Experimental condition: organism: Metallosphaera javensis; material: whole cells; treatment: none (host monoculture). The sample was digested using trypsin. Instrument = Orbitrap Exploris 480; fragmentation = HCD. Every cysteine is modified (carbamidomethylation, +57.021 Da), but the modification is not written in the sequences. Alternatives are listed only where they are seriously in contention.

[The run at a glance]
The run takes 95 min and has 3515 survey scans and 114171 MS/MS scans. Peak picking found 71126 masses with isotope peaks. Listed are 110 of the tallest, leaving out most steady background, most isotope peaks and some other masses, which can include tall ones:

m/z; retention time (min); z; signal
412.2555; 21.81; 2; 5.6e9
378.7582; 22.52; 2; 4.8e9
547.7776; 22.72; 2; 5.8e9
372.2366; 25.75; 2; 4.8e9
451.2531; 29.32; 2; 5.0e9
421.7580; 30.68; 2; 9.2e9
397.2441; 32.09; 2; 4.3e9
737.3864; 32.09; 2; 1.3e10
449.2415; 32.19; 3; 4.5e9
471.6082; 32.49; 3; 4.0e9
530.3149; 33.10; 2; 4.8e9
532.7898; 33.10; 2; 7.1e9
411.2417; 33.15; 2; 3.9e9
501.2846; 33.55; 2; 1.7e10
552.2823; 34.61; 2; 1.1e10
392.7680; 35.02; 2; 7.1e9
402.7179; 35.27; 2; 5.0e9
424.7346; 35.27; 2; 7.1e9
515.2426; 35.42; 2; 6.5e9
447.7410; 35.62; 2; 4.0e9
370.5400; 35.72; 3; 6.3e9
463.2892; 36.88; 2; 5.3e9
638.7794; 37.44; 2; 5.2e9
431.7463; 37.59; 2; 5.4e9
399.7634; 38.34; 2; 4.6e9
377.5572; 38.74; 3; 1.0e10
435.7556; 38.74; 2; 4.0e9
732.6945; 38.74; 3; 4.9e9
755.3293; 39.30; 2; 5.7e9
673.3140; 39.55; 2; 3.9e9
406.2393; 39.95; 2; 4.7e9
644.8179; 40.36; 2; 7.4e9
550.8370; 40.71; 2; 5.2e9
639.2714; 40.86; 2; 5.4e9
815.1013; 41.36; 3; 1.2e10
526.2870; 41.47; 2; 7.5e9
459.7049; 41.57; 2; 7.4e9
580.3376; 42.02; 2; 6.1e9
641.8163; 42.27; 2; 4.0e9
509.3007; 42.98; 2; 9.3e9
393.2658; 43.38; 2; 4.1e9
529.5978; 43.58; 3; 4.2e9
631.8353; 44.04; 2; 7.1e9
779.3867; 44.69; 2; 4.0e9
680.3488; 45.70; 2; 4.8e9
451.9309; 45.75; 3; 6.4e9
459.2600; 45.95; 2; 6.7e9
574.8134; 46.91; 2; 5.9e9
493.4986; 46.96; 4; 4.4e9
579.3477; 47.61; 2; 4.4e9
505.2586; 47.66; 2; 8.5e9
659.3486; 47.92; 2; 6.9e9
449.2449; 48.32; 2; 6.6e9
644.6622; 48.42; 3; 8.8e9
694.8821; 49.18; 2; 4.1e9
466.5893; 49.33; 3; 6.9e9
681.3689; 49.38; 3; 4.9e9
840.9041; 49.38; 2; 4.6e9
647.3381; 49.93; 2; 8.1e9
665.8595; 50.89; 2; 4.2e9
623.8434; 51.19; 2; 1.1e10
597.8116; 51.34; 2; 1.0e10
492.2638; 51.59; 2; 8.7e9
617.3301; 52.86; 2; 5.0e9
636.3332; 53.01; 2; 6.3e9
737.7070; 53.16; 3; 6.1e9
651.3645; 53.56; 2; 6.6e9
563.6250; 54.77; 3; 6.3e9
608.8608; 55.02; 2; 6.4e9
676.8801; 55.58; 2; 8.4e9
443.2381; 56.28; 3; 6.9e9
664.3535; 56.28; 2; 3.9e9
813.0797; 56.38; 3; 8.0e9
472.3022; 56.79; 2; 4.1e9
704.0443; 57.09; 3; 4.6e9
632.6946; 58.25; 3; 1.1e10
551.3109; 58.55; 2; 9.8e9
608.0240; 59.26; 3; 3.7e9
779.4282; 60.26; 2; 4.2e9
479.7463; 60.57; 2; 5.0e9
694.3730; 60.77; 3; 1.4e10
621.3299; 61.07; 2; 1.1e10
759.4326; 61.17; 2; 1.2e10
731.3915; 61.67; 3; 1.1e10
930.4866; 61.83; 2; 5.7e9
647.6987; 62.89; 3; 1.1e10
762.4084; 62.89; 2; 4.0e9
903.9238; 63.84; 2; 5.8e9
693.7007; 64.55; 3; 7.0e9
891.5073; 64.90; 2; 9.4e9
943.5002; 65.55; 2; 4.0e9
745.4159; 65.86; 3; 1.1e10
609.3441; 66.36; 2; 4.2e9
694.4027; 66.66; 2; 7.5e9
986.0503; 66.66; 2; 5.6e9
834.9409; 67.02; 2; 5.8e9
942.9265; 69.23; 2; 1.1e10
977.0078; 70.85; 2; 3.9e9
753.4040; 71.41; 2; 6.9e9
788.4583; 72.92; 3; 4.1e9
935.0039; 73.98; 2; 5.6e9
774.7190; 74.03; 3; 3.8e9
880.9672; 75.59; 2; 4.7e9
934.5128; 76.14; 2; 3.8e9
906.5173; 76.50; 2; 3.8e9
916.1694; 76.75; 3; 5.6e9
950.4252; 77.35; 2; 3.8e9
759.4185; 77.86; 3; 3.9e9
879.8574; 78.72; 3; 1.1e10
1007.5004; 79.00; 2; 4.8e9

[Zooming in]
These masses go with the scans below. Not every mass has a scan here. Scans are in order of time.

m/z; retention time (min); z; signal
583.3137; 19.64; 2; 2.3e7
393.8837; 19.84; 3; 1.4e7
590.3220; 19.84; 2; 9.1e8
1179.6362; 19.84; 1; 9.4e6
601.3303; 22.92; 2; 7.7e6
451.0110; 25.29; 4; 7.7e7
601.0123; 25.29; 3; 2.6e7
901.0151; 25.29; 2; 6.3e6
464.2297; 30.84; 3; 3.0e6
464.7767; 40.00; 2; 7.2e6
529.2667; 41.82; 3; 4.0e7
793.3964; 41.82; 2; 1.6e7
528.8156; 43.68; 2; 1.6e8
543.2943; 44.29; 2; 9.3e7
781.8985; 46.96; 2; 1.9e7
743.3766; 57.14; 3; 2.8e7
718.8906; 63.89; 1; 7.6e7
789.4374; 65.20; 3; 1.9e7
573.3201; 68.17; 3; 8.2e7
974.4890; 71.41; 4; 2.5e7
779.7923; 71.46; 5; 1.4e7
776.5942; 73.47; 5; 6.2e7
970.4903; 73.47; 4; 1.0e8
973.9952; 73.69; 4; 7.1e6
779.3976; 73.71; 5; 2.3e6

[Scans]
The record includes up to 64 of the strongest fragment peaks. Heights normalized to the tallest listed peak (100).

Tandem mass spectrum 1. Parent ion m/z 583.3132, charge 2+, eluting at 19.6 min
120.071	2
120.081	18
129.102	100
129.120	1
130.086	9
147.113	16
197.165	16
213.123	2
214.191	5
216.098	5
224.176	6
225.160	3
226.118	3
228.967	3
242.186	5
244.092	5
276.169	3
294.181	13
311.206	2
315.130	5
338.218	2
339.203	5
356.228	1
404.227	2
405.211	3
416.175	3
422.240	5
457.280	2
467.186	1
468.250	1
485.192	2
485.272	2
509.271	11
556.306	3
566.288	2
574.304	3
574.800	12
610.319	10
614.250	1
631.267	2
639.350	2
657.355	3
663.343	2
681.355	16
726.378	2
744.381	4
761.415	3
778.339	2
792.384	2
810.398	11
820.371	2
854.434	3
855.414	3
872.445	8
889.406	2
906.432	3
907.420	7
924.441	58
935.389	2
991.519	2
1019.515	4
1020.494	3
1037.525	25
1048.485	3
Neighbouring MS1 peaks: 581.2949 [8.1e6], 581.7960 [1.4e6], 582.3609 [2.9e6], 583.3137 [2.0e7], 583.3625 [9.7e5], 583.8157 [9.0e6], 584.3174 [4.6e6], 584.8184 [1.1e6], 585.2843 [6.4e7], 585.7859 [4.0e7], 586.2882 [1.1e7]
Top hit: KINEATSQFK
How sure: very high
Alternative assignments: none found
Fragment matches: immonium F = 120.081; y1-H2O = 129.102; y1-NH3 = 130.086; y1 = 147.113; a2 = 214.191; int. SQ = 216.098; b2-H2O = 224.176; b2-NH3 = 225.160; b2 = 242.186; int. NE = 244.092; y2-H2O = 276.169; y2 = 294.181; int. NEA = 315.130; b3-H2O = 338.218; b3-NH3 = 339.203; b3 = 356.228; y3-H2O = 404.227; y3-NH3 = 405.211; int. NEAT = 416.175; y3 = 422.240; a4 = 457.280; b4 = 485.272; y4 = 509.271; b5 = 556.306; parent-H2O(2+) = 574.304; parent-NH3(2+) = 574.800; y5 = 610.319; b6-H2O = 639.350; b6 = 657.355; y6-H2O = 663.343; y6 = 681.355; b7-H2O = 726.378; b7 = 744.381; y7-H2O = 792.384; y7 = 810.398; b8-H2O = 854.434; b8-NH3 = 855.414; b8 = 872.445; y8-H2O = 906.432; y8-NH3 = 907.420; y8 = 924.441; a9 = 991.519; b9 = 1019.515; y9-NH3 = 1020.494; y9 = 1037.525

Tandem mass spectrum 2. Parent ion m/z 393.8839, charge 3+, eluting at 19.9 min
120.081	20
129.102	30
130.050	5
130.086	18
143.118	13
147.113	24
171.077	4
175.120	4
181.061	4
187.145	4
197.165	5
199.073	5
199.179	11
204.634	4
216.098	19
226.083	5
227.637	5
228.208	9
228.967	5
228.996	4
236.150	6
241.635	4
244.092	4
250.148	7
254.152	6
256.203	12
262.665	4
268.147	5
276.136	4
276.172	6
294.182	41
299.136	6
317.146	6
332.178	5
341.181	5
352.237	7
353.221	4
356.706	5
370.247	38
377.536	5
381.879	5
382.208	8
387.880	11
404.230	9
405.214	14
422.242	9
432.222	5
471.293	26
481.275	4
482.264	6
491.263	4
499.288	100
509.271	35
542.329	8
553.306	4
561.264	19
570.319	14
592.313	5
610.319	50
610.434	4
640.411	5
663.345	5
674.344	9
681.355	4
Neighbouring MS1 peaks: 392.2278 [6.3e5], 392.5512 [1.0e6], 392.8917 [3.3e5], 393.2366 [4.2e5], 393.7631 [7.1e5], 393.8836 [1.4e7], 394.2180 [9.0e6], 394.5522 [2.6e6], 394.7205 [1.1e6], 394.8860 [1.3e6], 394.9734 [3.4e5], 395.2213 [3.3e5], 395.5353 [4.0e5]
Compared with scan 1, this peptide measures about 14.02 Da heavier. Shared peaks include scan 1's y1, y2, y3, y4, y5 and y6. Moved by the same mass: that scan's b2 to 256.203, b3 to 370.247, b4 to 499.288, b5 to 570.319.
Top hit: K[Methyl]INEATSQFK
How sure: high
Alternative assignments: none found
Fragment matches: immonium F = 120.081; y1-H2O = 129.102; y1-NH3 = 130.086; y1 = 147.113; int. SQ = 216.098; int. NE-H2O = 226.083; a2 = 228.208; b4-NH3(2+) = 241.635; int. NE = 244.092; b4(2+) = 250.148; b2 = 256.203; int. QF = 276.136; y2-H2O = 276.172; y2 = 294.182; int. TSQ-H2O = 299.136; int. TSQ = 317.146; y6-H2O(2+) = 332.178; y6(2+) = 341.181; b3-H2O = 352.237; b3-NH3 = 353.221; b3 = 370.247; parent-H2O(3+) = 387.880; y3-H2O = 404.230; y3-NH3 = 405.214; y3 = 422.242; a4 = 471.293; b4-H2O = 481.275; b4-NH3 = 482.264; y4-H2O = 491.263; b4 = 499.288; y4 = 509.271; a5 = 542.329; b5 = 570.319; y5-H2O = 592.313; y5 = 610.319; y6-H2O = 663.345; y6 = 681.355

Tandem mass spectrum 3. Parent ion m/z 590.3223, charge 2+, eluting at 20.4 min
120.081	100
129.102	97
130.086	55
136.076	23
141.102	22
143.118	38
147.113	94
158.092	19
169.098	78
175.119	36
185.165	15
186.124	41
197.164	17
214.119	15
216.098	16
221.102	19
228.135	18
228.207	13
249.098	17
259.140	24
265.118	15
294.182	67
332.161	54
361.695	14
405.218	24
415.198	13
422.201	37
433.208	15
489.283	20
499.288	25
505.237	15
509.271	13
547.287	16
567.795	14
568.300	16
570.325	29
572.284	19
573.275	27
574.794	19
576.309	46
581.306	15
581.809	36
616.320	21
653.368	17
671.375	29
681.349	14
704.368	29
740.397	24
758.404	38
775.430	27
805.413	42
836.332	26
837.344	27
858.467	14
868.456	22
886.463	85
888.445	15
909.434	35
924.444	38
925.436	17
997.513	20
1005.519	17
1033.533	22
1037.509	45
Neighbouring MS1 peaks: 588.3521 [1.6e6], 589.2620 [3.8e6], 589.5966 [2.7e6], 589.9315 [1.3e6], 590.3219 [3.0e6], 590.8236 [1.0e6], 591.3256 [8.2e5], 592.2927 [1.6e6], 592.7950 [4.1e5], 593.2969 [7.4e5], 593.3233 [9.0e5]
Same neutral mass as scan 2, in a different charge state. Recurring here: scan 2's b4, b5, y1, y2, y4 and y6.
Top hit: K[Methyl]INEATSQFK
How sure: high
Alternative assignments: none found
Fragment matches: immonium F = 120.081; y1-H2O = 129.102; y1-NH3 = 130.086; y1 = 147.113; int. SQ = 216.098; int. IN = 228.135; a2 = 228.207; y2 = 294.182; y3-NH3 = 405.218; b4 = 499.288; y4 = 509.271; b5 = 570.325; parent-NH3(2+) = 581.809; b6-H2O = 653.368; b6 = 671.375; y6 = 681.349; b7-H2O = 740.397; b7 = 758.404; a8 = 858.467; b8-H2O = 868.456; b8 = 886.463; y8 = 924.444; b9 = 1033.533

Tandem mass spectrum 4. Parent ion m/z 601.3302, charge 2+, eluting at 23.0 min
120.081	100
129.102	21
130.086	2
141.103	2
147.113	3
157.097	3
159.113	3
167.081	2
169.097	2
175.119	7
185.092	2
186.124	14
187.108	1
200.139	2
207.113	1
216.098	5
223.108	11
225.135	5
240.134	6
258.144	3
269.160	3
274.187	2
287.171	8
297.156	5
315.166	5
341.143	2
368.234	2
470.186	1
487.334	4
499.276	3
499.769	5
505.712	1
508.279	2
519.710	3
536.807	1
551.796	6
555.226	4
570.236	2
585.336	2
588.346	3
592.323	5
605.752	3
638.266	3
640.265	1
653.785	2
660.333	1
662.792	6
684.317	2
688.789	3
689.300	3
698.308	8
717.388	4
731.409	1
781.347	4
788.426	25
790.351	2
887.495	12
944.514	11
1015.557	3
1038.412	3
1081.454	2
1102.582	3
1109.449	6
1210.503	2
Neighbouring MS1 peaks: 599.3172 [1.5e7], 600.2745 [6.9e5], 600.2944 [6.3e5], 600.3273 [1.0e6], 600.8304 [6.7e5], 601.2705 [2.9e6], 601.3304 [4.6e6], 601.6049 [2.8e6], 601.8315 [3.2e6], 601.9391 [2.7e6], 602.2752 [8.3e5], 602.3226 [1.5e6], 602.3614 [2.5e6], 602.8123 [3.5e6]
Top hit: VSQVAELRGDK
How sure: very high
Alternative assignments: none found
Fragment matches: y1-H2O = 129.102; y1-NH3 = 130.086; y1 = 147.113; a2 = 159.113; b2-H2O = 169.097; b2 = 187.108; a3 = 287.171; b3-H2O = 297.156; b3 = 315.166; y9-H2O(2+) = 499.276; y9-NH3(2+) = 499.769; y9(2+) = 508.279; y10(2+) = 551.796; y5 = 588.346; parent-H2O(2+) = 592.323; y6 = 717.388; y7 = 788.426; y8 = 887.495; y9 = 1015.557; y10 = 1102.582

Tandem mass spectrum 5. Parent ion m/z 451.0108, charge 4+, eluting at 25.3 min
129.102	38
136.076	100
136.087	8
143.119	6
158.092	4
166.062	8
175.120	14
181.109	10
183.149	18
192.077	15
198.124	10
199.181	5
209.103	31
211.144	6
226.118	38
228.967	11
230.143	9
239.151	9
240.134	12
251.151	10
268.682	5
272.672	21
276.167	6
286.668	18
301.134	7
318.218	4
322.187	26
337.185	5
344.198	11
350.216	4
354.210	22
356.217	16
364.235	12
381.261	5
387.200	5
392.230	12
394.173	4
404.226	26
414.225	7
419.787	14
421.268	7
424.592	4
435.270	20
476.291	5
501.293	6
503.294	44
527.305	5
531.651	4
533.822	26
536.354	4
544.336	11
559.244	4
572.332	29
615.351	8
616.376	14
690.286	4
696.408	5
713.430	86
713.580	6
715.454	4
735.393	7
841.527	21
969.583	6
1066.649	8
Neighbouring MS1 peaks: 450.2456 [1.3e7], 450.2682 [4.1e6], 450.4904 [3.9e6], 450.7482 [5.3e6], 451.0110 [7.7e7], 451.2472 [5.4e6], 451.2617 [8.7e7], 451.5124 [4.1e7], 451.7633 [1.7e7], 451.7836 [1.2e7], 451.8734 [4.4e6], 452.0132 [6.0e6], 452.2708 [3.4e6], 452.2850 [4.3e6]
Top hit: AHLLHYPQKPIVQTR
How sure: very high
Alternative assignments: none found
Fragment matches: immonium Y = 136.076; y1-NH3 = 158.092; y1 = 175.120; a2 = 181.109; int. PI-CO = 183.149; int. PQ-CO = 198.124; b2 = 209.103; int. PI = 211.144; int. PQ = 226.118; int. HL = 251.151; y2 = 276.167; b5(2+) = 286.668; b3 = 322.187; int. PQK = 354.210; y9(3+) = 356.217; int. HLL = 364.235; y3-NH3 = 387.200; y3 = 404.226; y7(2+) = 421.268; b4 = 435.270; y8-H2O(2+) = 476.291; int. HLLH = 501.293; y4 = 503.294; y13(3+) = 531.651; y9(2+) = 533.822; a5 = 544.336; b5 = 572.332; y10(2+) = 615.351; y5 = 616.376; y6-NH3 = 696.408; y6 = 713.430; b6 = 735.393; y7 = 841.527; y8 = 969.583; y9 = 1066.649

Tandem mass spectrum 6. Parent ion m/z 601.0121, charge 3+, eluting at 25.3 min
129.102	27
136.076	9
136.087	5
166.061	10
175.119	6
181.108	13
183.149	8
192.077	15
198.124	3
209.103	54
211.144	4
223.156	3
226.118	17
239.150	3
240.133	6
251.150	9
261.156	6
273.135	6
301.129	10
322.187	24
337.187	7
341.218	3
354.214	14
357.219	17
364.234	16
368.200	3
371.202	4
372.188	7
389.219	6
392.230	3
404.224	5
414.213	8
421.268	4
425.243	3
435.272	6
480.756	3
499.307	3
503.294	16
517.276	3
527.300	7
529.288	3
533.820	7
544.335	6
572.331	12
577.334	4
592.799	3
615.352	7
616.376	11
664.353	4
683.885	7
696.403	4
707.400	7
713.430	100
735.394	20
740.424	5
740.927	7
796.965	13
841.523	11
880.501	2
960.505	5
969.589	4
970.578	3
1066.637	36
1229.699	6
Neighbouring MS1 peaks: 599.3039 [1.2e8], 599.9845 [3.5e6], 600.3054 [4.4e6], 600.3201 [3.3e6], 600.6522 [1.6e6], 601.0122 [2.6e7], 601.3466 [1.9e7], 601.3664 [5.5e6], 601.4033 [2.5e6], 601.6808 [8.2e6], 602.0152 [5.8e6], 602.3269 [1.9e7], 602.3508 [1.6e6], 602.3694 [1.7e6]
Same neutral mass as scan 5, at another charge and at about the same time. The peaks in common include that scan's y5, y6, y7, y7(2+), y8, y9, y9(2+) and y10(2+).
Top hit: AHLLHYPQKPIVQTR
How sure: very high
Alternative assignments: none found
Fragment matches: immonium Y = 136.076; y1 = 175.119; a2 = 181.108; int. PI-CO = 183.149; int. PQ-CO = 198.124; b2 = 209.103; int. PI = 211.144; int. HL-CO = 223.156; int. PQ = 226.118; int. HL = 251.150; int. HY-CO = 273.135; int. HY = 301.129; b3 = 322.187; int. IVQ = 341.218; int. PQK = 354.214; y6(2+) = 357.219; int. HLL = 364.234; b6(2+) = 368.200; y3 = 404.224; int. LHY = 414.213; y7(2+) = 421.268; b4 = 435.272; b8(2+) = 480.756; y4 = 503.294; int. YPQK = 517.276; int. LLHY = 527.300; y9(2+) = 533.820; a5 = 544.335; b5 = 572.331; y14(3+) = 577.334; y10(2+) = 615.352; y5 = 616.376; y11(2+) = 683.885; y6-NH3 = 696.403; a6 = 707.400; y6 = 713.430; b6 = 735.394; y12(2+) = 740.424; y12(2+)+i = 740.927; y13(2+) = 796.965; y7 = 841.523; b8 = 960.505; y8 = 969.589; y9 = 1066.637; y10 = 1229.699

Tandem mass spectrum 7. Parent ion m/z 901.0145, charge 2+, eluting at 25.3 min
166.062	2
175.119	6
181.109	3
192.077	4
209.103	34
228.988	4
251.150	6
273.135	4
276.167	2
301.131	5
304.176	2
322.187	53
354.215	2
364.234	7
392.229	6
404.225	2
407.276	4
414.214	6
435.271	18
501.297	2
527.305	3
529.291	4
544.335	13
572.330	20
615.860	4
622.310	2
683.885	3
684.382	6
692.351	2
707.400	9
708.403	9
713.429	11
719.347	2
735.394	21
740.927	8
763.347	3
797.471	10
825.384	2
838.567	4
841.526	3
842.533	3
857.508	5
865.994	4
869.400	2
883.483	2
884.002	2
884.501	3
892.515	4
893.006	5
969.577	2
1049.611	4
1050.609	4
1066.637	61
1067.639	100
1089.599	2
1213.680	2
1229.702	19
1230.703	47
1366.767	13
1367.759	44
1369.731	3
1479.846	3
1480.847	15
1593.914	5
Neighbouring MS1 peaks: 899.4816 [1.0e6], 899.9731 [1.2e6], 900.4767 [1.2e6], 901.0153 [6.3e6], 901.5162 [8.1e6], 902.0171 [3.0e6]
Same neutral mass as scan 6, at another charge and at about the same time. Recurring here: that scan's y1, y3, y6, y7, y8, y9, y10 and y11(2+).
Top hit: AHLLHYPQKPIVQTR
How sure: very high
Alternative assignments: none found
Fragment matches: y1 = 175.119; a2 = 181.109; b2 = 209.103; int. HL = 251.150; int. HY-CO = 273.135; y2 = 276.167; int. HY = 301.131; b3-H2O = 304.176; b3 = 322.187; int. PQK = 354.215; int. HLL = 364.234; y3 = 404.225; a4 = 407.276; int. LHY = 414.214; b4 = 435.271; int. HLLH = 501.297; a5 = 544.335; b5 = 572.330; y11(2+) = 683.885; a6 = 707.400; y6 = 713.429; b6 = 735.394; y7 = 841.526; y7+i = 842.533; y8 = 969.577; y9-NH3 = 1049.611; y9-NH3+i = 1050.609; y9 = 1066.637; y10 = 1229.702; y11 = 1366.767; y12 = 1479.846

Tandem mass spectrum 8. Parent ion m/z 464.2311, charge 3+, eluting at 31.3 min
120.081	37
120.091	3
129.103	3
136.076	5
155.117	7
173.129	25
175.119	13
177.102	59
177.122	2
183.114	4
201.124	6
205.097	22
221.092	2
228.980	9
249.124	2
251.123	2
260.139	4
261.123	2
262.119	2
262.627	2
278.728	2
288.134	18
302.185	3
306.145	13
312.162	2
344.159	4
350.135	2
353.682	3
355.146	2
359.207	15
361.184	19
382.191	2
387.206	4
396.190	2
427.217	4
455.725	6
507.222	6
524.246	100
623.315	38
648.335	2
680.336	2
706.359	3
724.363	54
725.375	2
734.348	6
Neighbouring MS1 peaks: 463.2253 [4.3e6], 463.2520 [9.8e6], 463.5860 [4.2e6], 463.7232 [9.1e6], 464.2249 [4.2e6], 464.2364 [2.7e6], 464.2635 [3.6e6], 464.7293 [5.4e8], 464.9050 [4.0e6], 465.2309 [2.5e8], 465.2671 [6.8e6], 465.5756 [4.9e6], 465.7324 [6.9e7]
Top hit: no peptide assigned
Several fragments fit a peptide of similar m/z: GFTVYGER/2 at m/z 464.73, with y1 = 175.119; b2 = 205.097; b3 = 306.145; y3 = 361.184; y4 = 524.246; y5 = 623.315; y6 = 724.363

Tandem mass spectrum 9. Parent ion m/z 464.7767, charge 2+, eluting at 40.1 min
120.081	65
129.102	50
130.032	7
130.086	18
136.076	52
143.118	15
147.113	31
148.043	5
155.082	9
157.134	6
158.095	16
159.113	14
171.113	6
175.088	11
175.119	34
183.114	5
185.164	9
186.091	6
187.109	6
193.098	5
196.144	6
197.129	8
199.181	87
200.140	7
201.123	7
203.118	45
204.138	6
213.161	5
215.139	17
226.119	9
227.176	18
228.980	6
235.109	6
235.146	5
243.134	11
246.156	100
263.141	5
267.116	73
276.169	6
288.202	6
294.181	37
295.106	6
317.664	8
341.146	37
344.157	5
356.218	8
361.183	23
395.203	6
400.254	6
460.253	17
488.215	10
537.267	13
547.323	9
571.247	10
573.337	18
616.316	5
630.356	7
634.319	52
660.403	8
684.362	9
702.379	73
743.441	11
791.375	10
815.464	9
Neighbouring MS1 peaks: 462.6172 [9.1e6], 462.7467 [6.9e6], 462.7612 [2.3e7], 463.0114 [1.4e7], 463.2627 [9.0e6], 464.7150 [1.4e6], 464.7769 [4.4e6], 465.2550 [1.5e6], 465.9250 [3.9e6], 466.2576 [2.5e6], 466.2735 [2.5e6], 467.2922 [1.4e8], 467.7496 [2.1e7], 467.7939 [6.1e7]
Top hit: LIEIVDAR
How sure: very high
Alternative assignments: none found
Fragment matches: y1 = 175.119; a2 = 199.181; b2 = 227.176; y2 = 246.156; y3-NH3 = 344.157; b3 = 356.218; y3 = 361.183; y4 = 460.253; y5 = 573.337; y6-H2O = 684.362; y6 = 702.379; y7 = 815.464

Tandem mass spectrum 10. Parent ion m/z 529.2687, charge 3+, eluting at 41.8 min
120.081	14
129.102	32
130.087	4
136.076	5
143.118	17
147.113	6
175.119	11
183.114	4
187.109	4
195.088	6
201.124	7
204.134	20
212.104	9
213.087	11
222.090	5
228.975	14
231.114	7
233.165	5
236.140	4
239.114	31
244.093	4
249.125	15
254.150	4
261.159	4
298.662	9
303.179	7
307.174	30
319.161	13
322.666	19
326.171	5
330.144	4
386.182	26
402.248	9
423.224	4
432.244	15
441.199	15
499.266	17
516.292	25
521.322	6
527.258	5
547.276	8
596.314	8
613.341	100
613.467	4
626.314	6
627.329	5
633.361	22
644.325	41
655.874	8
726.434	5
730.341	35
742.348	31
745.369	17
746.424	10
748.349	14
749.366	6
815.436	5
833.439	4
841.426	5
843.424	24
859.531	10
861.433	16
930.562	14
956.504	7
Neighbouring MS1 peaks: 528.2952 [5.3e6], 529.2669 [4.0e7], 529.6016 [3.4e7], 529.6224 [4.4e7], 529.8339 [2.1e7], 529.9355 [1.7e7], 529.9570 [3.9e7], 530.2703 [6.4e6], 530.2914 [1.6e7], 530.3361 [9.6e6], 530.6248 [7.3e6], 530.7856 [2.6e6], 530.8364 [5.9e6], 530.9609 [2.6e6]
Top hit: THFIQDVTPDLDGK
How sure: very high
Alternative assignments: none found
Fragment matches: immonium F = 120.081; y1-H2O = 129.102; y1-NH3 = 130.087; y1 = 147.113; y2-NH3 = 187.109; y2 = 204.134; b2 = 239.114; y3 = 319.161; y6(2+) = 322.666; int. PDL = 326.171; b3 = 386.182; y4 = 432.244; int. PDLD = 441.199; b4 = 499.266; y5 = 547.276; y6-H2O = 626.314; b5 = 627.329; y6 = 644.325; b6 = 742.348; y7 = 745.369; b7 = 841.426

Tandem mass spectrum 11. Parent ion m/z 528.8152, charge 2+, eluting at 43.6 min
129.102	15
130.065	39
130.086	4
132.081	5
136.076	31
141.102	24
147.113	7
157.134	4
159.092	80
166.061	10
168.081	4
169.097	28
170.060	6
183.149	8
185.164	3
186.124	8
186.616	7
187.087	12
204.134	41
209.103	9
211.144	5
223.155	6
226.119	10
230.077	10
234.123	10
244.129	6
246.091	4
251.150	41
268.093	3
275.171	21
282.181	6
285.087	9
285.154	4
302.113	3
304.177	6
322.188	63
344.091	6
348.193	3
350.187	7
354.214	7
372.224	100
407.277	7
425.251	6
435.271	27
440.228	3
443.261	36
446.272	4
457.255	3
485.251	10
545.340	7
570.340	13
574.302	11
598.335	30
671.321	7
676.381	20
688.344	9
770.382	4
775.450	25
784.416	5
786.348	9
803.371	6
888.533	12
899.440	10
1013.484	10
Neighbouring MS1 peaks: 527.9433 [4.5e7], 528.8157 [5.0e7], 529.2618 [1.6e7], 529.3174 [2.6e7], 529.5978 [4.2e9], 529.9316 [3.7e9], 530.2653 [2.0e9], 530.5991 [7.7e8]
Top hit: APIVMVVATR
How sure: high
Alternative assignments: none found
Fragment matches: a2 = 141.102; b2 = 169.097; b3 = 282.181; y4 = 446.272; y5 = 545.340; y6 = 676.381; y7 = 775.450; y8 = 888.533
Probable second peptide in the scan: LHALYWDNMAPAGK/3 at m/z 529.60, with y1 = 147.113; y2 = 204.134; b2 = 251.150; y3 = 275.171; b3 = 322.188; y4 = 372.224; b4 = 435.271; y5 = 443.261; y6 = 574.302; b5 = 598.335; y7 = 688.344; b6 = 784.416; y8 = 803.371; b7 = 899.440; b8 = 1013.484

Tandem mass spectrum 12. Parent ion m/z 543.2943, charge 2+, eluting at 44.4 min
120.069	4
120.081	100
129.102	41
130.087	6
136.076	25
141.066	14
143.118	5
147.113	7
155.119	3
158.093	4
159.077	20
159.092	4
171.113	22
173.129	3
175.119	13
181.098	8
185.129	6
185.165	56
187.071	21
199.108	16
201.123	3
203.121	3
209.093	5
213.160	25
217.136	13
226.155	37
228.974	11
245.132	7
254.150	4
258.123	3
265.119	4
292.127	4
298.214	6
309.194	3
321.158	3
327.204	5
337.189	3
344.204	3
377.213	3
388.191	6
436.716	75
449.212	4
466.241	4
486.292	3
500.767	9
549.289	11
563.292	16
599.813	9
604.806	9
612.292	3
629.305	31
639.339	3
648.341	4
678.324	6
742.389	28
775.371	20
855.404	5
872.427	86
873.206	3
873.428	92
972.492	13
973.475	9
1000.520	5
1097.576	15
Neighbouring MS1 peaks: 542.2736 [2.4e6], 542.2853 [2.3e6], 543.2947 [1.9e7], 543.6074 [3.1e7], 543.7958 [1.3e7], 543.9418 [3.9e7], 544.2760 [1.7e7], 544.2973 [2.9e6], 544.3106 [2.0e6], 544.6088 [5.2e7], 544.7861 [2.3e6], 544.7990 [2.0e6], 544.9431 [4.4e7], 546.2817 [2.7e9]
Top hit: IVMIYQYR
How sure: very high
Alternative assignments: none found
Fragment matches: immonium Y = 136.076; y1-NH3 = 158.093; y1 = 175.119; a2 = 185.165; b2 = 213.160; y2-NH3 = 321.158; b3 = 344.204; y3-NH3 = 449.212; y3 = 466.241; y4 = 629.305; y5 = 742.389; y6 = 873.428; y7 = 972.492

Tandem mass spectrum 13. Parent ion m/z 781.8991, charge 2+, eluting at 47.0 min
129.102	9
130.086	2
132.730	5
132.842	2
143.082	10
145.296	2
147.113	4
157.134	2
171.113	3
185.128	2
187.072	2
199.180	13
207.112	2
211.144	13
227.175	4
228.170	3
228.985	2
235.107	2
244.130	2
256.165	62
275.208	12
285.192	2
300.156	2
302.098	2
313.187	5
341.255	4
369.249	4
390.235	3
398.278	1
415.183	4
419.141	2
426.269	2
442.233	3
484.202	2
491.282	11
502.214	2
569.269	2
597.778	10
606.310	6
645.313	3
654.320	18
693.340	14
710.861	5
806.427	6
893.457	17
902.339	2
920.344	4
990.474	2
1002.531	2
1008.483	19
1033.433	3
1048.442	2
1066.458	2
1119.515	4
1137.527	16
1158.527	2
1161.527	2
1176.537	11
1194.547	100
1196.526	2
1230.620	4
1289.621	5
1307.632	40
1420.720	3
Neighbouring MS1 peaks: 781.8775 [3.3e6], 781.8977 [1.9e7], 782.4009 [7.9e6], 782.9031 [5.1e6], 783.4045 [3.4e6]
Top hit: AAIIGEDSLSDTDKK
How sure: very high
Alternative assignments: none found
Fragment matches: y1-H2O = 129.102; y1-NH3 = 130.086; b2 = 143.082; y1 = 147.113; int. AI-CO = 157.134; int. IG = 171.113; int. AI = 185.128; int. GE = 187.072; int. II-CO = 199.180; int. II = 227.175; a3 = 228.170; int. DK = 244.130; b3 = 256.165; y2 = 275.208; int. IGE = 300.156; int. GED = 302.098; a4 = 341.255; b4 = 369.249; y3 = 390.235; a5 = 398.278; int. IGED = 415.183; int. SDTD = 419.141; b5 = 426.269; y4 = 491.282; y10(2+) = 569.269; y11(2+) = 597.778; y5 = 606.310; y12-H2O(2+) = 645.313; y12(2+) = 654.320; y6 = 693.340; y13(2+) = 710.861; y7 = 806.427; y8 = 893.457; y9-H2O = 990.474; y9 = 1008.483; y10-H2O = 1119.515; y10 = 1137.527; y11-H2O = 1176.537; y11 = 1194.547; y12-H2O = 1289.621; y12 = 1307.632; y13 = 1420.720

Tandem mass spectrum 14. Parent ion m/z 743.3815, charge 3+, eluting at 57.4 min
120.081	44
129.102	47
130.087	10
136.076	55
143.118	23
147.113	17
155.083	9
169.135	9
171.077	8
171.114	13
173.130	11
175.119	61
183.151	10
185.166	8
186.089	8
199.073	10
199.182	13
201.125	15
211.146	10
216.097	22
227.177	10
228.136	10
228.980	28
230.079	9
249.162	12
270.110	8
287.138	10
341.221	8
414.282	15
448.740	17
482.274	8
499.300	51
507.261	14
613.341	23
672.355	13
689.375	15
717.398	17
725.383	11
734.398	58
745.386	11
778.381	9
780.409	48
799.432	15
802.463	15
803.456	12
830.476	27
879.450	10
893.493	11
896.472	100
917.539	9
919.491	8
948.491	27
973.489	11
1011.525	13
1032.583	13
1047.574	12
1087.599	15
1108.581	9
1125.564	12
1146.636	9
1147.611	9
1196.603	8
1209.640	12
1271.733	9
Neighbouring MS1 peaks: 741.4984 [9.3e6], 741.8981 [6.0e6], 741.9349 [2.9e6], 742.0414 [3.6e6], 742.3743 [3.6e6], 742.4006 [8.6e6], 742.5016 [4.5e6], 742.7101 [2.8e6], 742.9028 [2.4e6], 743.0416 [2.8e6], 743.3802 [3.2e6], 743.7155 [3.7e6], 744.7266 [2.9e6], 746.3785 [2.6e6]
Top hit: NTKYPILMAANDPWNPNLR
How sure: very high
Alternative assignments: none found
Fragment matches: immonium Y = 136.076; y1 = 175.119; b2-NH3 = 199.073; b2 = 216.097; y7(2+) = 448.740; y4-NH3 = 482.274; y4 = 499.300; b4 = 507.261; y5 = 613.341; b6 = 717.398; y6 = 799.432; b7 = 830.476; y7-NH3 = 879.450; y7 = 896.472; y9 = 1125.564; y10 = 1196.603

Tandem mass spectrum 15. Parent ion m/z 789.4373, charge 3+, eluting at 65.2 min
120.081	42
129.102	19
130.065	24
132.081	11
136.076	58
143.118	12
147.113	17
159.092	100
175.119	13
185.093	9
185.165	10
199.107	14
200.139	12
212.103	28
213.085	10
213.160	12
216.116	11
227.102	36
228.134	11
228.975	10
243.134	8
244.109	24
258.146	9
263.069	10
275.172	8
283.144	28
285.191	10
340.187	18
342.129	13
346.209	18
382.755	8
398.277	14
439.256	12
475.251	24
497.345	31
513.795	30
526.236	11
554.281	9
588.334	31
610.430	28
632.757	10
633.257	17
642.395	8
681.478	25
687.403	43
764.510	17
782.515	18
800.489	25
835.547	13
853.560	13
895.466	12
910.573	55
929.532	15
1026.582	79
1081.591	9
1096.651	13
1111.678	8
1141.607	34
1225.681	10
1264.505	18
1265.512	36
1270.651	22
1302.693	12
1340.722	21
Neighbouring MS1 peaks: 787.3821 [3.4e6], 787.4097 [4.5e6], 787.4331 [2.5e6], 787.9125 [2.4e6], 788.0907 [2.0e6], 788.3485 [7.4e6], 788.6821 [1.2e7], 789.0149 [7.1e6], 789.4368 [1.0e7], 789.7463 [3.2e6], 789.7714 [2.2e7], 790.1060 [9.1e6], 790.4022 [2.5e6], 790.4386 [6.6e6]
Top hit: AK[Methyl]AIVLATAGWEDPEIVLEAQK
How sure: moderate
Alternative assignments: none found
Fragment matches: y1-H2O = 129.102; y1 = 147.113; immonium W = 159.092; int. DP-CO = 185.093; int. IV-CO = 185.165; int. PE-CO = 199.107; int. DP = 213.085; int. IV = 213.160; int. PE = 227.102; int. EI = 243.134; int. GW = 244.109; y2-NH3 = 258.146; y2 = 275.172; b3 = 285.191; int. PEI = 340.187; int. EDP = 342.129; y3 = 346.209; b8-H2O(2+) = 382.755; b4 = 398.277; int. PEIV = 439.256; y4 = 475.251; b5 = 497.345; y9(2+) = 513.795; y5 = 588.334; b6 = 610.430; y6 = 687.403; b8-H2O = 764.510; b8 = 782.515; y7 = 800.489; b9-H2O = 835.547; b10 = 910.573; y8 = 929.532; y9 = 1026.582; b11 = 1096.651; y10 = 1141.607; y11 = 1270.651; b13 = 1340.722

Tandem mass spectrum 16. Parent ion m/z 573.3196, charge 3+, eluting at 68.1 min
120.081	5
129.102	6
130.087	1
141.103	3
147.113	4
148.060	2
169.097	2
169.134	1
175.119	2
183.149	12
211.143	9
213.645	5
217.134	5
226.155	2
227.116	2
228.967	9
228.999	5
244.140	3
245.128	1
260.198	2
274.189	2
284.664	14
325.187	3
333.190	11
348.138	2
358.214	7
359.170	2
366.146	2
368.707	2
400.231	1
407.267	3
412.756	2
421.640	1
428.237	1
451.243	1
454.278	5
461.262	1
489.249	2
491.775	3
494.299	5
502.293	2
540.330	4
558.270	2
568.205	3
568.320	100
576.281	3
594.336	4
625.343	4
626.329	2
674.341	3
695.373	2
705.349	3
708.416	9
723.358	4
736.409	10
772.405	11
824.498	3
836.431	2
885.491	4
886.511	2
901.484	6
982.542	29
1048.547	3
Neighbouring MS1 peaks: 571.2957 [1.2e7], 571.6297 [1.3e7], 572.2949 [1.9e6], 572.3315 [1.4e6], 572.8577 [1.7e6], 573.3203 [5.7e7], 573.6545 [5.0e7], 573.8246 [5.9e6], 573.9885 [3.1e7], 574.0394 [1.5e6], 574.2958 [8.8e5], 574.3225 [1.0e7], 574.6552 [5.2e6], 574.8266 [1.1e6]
Top hit: unidentified

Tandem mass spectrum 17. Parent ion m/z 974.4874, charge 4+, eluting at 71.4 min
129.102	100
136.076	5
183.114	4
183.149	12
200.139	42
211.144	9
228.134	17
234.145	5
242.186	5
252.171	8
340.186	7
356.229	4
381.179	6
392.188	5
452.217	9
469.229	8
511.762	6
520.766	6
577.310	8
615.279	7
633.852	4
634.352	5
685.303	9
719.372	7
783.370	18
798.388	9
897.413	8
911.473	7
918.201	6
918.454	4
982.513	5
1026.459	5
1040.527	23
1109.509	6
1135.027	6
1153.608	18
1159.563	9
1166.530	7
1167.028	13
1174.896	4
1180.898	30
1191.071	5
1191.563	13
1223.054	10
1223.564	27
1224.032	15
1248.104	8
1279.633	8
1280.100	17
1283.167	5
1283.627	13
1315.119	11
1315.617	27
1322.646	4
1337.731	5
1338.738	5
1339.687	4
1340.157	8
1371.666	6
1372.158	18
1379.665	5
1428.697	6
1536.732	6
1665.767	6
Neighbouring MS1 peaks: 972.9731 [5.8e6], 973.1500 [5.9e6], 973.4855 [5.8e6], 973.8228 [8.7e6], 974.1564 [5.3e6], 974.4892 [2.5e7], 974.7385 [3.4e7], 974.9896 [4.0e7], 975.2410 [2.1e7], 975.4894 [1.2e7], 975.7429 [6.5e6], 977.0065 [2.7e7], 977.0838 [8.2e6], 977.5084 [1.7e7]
Top hit: NLKPLEESEIIAIIDEEKREVEQYENPAYAM[Oxidation]SK
How sure: very high
Alternative assignments: none found
Fragment matches: y1-H2O = 129.102; immonium Y = 136.076; a2 = 200.139; b2 = 228.134; y2 = 234.145; int. PLE = 340.186; b3 = 356.229; y3 = 381.179; y7(2+) = 392.188; y4 = 452.217; int. PLEE = 469.229; b9-H2O(2+) = 511.762; b9(2+) = 520.766; b10(2+) = 577.310; y5 = 615.279; b11(2+) = 633.852; b11(2+)+i = 634.352; int. PLEESE = 685.303; y7-CH4SO = 719.372; y7 = 783.370; y8 = 897.413; y9 = 1026.459; b9 = 1040.527; b10 = 1153.608; y19(2+) = 1166.530; y19(2+)+i = 1167.028; y20-CH4SO(2+) = 1191.071; y20-CH4SO(2+)+i = 1191.563; y20(2+) = 1223.054; y20(2+)+i = 1223.564; y22(2+) = 1315.119; y22(2+)+i = 1315.617; b12 = 1337.731; b12+i = 1338.738; y23(2+) = 1371.666; y23(2+)+i = 1372.158

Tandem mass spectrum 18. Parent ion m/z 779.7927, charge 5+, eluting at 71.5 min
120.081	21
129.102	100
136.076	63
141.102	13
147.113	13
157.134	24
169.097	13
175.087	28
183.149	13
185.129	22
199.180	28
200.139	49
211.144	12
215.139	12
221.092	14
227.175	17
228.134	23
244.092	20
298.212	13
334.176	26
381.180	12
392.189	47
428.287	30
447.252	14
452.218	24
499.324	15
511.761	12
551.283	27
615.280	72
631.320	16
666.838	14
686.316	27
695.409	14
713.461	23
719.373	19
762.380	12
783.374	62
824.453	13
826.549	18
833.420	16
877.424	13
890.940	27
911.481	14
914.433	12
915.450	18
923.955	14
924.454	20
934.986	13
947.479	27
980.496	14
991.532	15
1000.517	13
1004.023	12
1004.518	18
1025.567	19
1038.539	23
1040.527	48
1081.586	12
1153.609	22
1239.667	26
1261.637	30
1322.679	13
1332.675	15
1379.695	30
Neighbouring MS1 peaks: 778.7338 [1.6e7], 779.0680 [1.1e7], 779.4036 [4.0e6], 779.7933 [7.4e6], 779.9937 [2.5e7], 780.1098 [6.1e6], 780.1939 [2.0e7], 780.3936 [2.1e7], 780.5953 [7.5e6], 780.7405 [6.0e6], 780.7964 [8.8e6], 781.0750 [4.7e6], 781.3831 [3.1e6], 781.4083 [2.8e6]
The same neutral mass as scan 17, in a different charge state and at about the same time. Recurring here: scan 17's b2, b9, b10, y3, y4, y5, y7 and y7(2+).
Top hit: NLKPLEESEIIAIIDEEKREVEQYENPAYAM[Oxidation]SK
How sure: high
Alternative assignments: none found
Fragment matches: y1-H2O = 129.102; immonium Y = 136.076; y1 = 147.113; a2 = 200.139; b2 = 228.134; int. IIA = 298.212; y3 = 381.180; y7(2+) = 392.189; y4 = 452.218; b9-H2O(2+) = 511.761; y5-CH4SO = 551.283; y5 = 615.280; y6 = 686.316; b6 = 695.409; y7-CH4SO = 719.373; y7 = 783.374; b7 = 824.453; y8-CH4SO = 833.420; b8 = 911.481; b9 = 1040.527; b10 = 1153.609

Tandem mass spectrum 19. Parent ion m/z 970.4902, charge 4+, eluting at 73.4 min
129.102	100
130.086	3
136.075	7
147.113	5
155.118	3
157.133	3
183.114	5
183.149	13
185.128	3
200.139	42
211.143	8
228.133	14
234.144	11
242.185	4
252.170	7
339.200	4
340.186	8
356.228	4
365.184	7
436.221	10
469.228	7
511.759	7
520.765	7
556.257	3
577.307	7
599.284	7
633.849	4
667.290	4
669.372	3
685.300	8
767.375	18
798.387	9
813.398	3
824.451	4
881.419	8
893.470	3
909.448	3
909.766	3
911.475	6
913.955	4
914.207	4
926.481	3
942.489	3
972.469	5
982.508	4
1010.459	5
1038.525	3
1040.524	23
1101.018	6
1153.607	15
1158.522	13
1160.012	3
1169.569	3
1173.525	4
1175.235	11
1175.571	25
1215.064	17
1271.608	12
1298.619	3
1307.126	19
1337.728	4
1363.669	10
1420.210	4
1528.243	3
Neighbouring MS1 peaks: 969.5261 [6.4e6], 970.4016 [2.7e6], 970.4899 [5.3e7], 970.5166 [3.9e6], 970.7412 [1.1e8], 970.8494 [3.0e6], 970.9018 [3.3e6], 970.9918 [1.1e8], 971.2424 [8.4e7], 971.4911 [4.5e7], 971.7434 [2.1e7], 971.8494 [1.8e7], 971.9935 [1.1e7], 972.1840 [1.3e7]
Against scan 17, the neutral mass is about 15.99 Da lighter. Recurring here: scan 17's b3, b9, b9(2+), b10, b10(2+), b11(2+), b12 and y2. Moved by the same mass: scan 17's y3 to 365.184, y4 to 436.221, y5 to 599.284, y7 to 767.375, y8 to 881.419.
Top hit: NLKPLEESEIIAIIDEEKREVEQYENPAYAMSK
How sure: very high
Alternative assignments: none found
Fragment matches: y1-H2O = 129.102; y1-NH3 = 130.086; immonium Y = 136.075; y1 = 147.113; int. IA-CO = 157.133; int. PL-CO = 183.149; int. IA = 185.128; a2 = 200.139; int. PL = 211.143; b2 = 228.133; y2 = 234.144; int. LK = 242.185; b3-NH3 = 339.200; int. PLE = 340.186; b3 = 356.228; y3 = 365.184; y4 = 436.221; int. PLEE = 469.228; b9-H2O(2+) = 511.759; b9(2+) = 520.765; int. PLEES = 556.257; b10(2+) = 577.307; y5 = 599.284; b11(2+) = 633.849; b12(2+) = 669.372; int. PLEESE = 685.300; y7 = 767.375; b7 = 824.451; y8 = 881.419; b8-H2O = 893.470; y23(3+) = 909.448; b8 = 911.475; y9 = 1010.459; b9 = 1040.524; y18(2+) = 1101.018; b10 = 1153.607; y19(2+) = 1158.522; y10 = 1173.525; y30(3+) = 1175.235; y30(3+)+i = 1175.571; y20(2+) = 1215.064; y21(2+) = 1271.608; y22-NH3(2+) = 1298.619; y22(2+) = 1307.126; b12 = 1337.728; y23(2+) = 1363.669; y24(2+) = 1420.210; y26(2+) = 1528.243

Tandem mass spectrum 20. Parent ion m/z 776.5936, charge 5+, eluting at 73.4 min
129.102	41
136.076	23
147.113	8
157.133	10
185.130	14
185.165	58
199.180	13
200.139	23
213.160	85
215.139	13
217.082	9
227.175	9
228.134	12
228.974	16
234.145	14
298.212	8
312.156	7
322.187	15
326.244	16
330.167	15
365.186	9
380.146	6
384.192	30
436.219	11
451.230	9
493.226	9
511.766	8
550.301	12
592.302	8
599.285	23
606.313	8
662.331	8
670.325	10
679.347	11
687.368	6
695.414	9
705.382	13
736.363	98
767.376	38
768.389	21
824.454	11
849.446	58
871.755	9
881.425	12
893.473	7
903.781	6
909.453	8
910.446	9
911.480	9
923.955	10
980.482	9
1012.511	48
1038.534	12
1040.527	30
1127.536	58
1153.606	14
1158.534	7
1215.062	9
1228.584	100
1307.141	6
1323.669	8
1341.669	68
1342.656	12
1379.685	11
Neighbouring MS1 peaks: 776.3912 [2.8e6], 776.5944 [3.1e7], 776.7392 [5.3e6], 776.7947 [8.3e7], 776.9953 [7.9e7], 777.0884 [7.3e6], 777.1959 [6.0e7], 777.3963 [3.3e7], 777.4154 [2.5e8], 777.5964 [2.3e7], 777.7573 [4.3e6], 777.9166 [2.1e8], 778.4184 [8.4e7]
The same neutral mass as scan 19, at another charge and at about the same time. Recurring here: scan 19's y4, y5, y7, y8, y19(2+), y20(2+), y22(2+) and y23(3+).
Top hit: NLKPLEESEIIAIIDEEKREVEQYENPAYAMSK
How sure: very high
Alternative assignments: none found
Fragment matches: y1-H2O = 129.102; immonium Y = 136.076; y1 = 147.113; a2 = 200.139; b2 = 228.134; y2 = 234.145; int. IIA = 298.212; int. SEI-H2O = 312.156; int. SEI = 330.167; y3 = 365.186; y7(2+) = 384.192; y4 = 436.219; b9-H2O(2+) = 511.766; y5 = 599.285; y6 = 670.325; b6 = 695.414; y7 = 767.376; b7 = 824.454; y22(3+) = 871.755; y8 = 881.425; b8-H2O = 893.473; y23(3+) = 909.453; b8 = 911.480; b9 = 1040.527; b10 = 1153.606; y19(2+) = 1158.534; y20(2+) = 1215.062; y22(2+) = 1307.141
Probable second peptide in the scan: VLLTDYIGEVEFR/2 at m/z 777.42, with b2 = 213.160; y2 = 322.187; b3 = 326.244; y3 = 451.230; y4 = 550.301; b6 = 705.382; y6 = 736.363; y7 = 849.446; y8 = 1012.511; y9 = 1127.536; y10 = 1228.584; y11 = 1341.669

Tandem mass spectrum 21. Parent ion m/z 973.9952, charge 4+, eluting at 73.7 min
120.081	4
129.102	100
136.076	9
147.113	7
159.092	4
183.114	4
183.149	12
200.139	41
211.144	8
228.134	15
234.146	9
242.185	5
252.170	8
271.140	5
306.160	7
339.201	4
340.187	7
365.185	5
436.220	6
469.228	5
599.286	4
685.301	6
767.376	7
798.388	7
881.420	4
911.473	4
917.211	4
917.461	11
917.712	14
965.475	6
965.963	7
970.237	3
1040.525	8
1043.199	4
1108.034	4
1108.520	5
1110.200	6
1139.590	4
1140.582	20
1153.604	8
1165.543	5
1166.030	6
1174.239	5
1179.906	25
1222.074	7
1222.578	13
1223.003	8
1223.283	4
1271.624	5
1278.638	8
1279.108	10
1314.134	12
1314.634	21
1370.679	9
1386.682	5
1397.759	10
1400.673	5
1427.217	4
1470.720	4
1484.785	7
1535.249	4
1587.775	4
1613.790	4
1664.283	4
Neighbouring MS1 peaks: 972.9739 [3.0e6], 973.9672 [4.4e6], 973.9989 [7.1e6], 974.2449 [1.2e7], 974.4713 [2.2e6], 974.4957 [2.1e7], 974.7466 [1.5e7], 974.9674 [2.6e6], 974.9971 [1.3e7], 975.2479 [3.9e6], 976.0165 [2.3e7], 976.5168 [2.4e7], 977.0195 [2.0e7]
Top hit: NLKPLEESEIIAIIDEEK[Methyl]REVEQYENPAYAMSK
How sure: very low
Alternative assignments: NLKPLEESEIIAIIDEEKRE[Methyl]VEQYENPAYAMSK [very low]; NLKPLEESEIIAIIDEEKREVE[Methyl]QYENPAYAMSK [very low]; NLKPLEESEIIAIIDEEKREVEQYE[Methyl]NPAYAMSK [very low]
Localization is not certain.
Fragment matches (top candidate): y1-H2O = 129.102; immonium Y = 136.076; y1 = 147.113; a2 = 200.139; b2 = 228.134; y2 = 234.146; b3-NH3 = 339.201; int. PLE = 340.187; y3 = 365.185; y4 = 436.220; int. PLEE = 469.228; y5 = 599.286; int. PLEESE = 685.301; y7 = 767.376; y8 = 881.420; b8 = 911.473; y31(4+) = 917.211; y31(4+)+i = 917.461; y31(4+)+2i = 917.712; b9 = 1040.525; y18(2+) = 1108.034; b10 = 1153.604; y19(2+) = 1165.543; y30(3+) = 1179.906; y20(2+) = 1222.074; y20(2+)+i = 1222.578; y22(2+) = 1314.134; y22(2+)+i = 1314.634; y23(2+) = 1370.679; y24(2+) = 1427.217; y26(2+) = 1535.249; y28(2+) = 1664.283

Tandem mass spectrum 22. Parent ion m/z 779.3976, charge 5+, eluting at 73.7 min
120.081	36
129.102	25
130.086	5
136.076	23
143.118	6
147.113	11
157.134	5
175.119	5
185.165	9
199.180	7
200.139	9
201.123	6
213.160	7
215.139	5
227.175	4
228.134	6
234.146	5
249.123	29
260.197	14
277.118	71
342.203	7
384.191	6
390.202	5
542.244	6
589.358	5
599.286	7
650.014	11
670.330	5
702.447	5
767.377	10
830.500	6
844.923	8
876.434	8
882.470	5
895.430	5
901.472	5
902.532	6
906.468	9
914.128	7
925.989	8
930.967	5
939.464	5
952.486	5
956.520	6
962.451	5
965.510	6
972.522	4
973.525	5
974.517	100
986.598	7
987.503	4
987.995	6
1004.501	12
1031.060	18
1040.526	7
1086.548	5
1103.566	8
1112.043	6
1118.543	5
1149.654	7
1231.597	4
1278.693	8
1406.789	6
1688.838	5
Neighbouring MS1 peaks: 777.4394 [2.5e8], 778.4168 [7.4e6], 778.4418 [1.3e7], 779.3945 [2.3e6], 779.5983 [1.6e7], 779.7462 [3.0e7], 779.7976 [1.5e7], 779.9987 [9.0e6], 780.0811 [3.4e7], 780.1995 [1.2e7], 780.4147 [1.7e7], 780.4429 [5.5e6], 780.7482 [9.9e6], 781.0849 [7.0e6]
Top hit: unknown

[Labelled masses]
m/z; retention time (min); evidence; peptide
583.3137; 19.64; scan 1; KINEATSQFK
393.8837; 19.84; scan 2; K[Methyl]INEATSQFK
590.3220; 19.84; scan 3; K[Methyl]INEATSQFK
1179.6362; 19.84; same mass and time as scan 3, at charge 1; K[Methyl]INEATSQFK
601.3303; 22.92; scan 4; VSQVAELRGDK
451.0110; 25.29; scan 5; AHLLHYPQKPIVQTR
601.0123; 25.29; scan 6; AHLLHYPQKPIVQTR
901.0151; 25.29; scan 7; AHLLHYPQKPIVQTR
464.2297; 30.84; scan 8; not assigned
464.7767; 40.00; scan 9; LIEIVDAR
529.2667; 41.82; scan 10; THFIQDVTPDLDGK
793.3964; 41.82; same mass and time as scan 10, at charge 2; THFIQDVTPDLDGK
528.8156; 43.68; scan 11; APIVMVVATR
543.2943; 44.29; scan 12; IVMIYQYR
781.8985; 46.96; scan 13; AAIIGEDSLSDTDKK
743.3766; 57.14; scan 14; NTKYPILMAANDPWNPNLR
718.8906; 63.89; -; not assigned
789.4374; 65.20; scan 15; AK[Methyl]AIVLATAGWEDPEIVLEAQK (uncertain)
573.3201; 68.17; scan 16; not assigned
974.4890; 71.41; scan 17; NLKPLEESEIIAIIDEEKREVEQYENPAYAM[Oxidation]SK
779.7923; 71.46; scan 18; NLKPLEESEIIAIIDEEKREVEQYENPAYAM[Oxidation]SK
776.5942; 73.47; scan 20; NLKPLEESEIIAIIDEEKREVEQYENPAYAMSK
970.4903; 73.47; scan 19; NLKPLEESEIIAIIDEEKREVEQYENPAYAMSK
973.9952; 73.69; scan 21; NLKPLEESEIIAIIDEEK[Methyl]REVEQYENPAYAMSK (only a guess)
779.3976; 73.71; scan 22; not assigned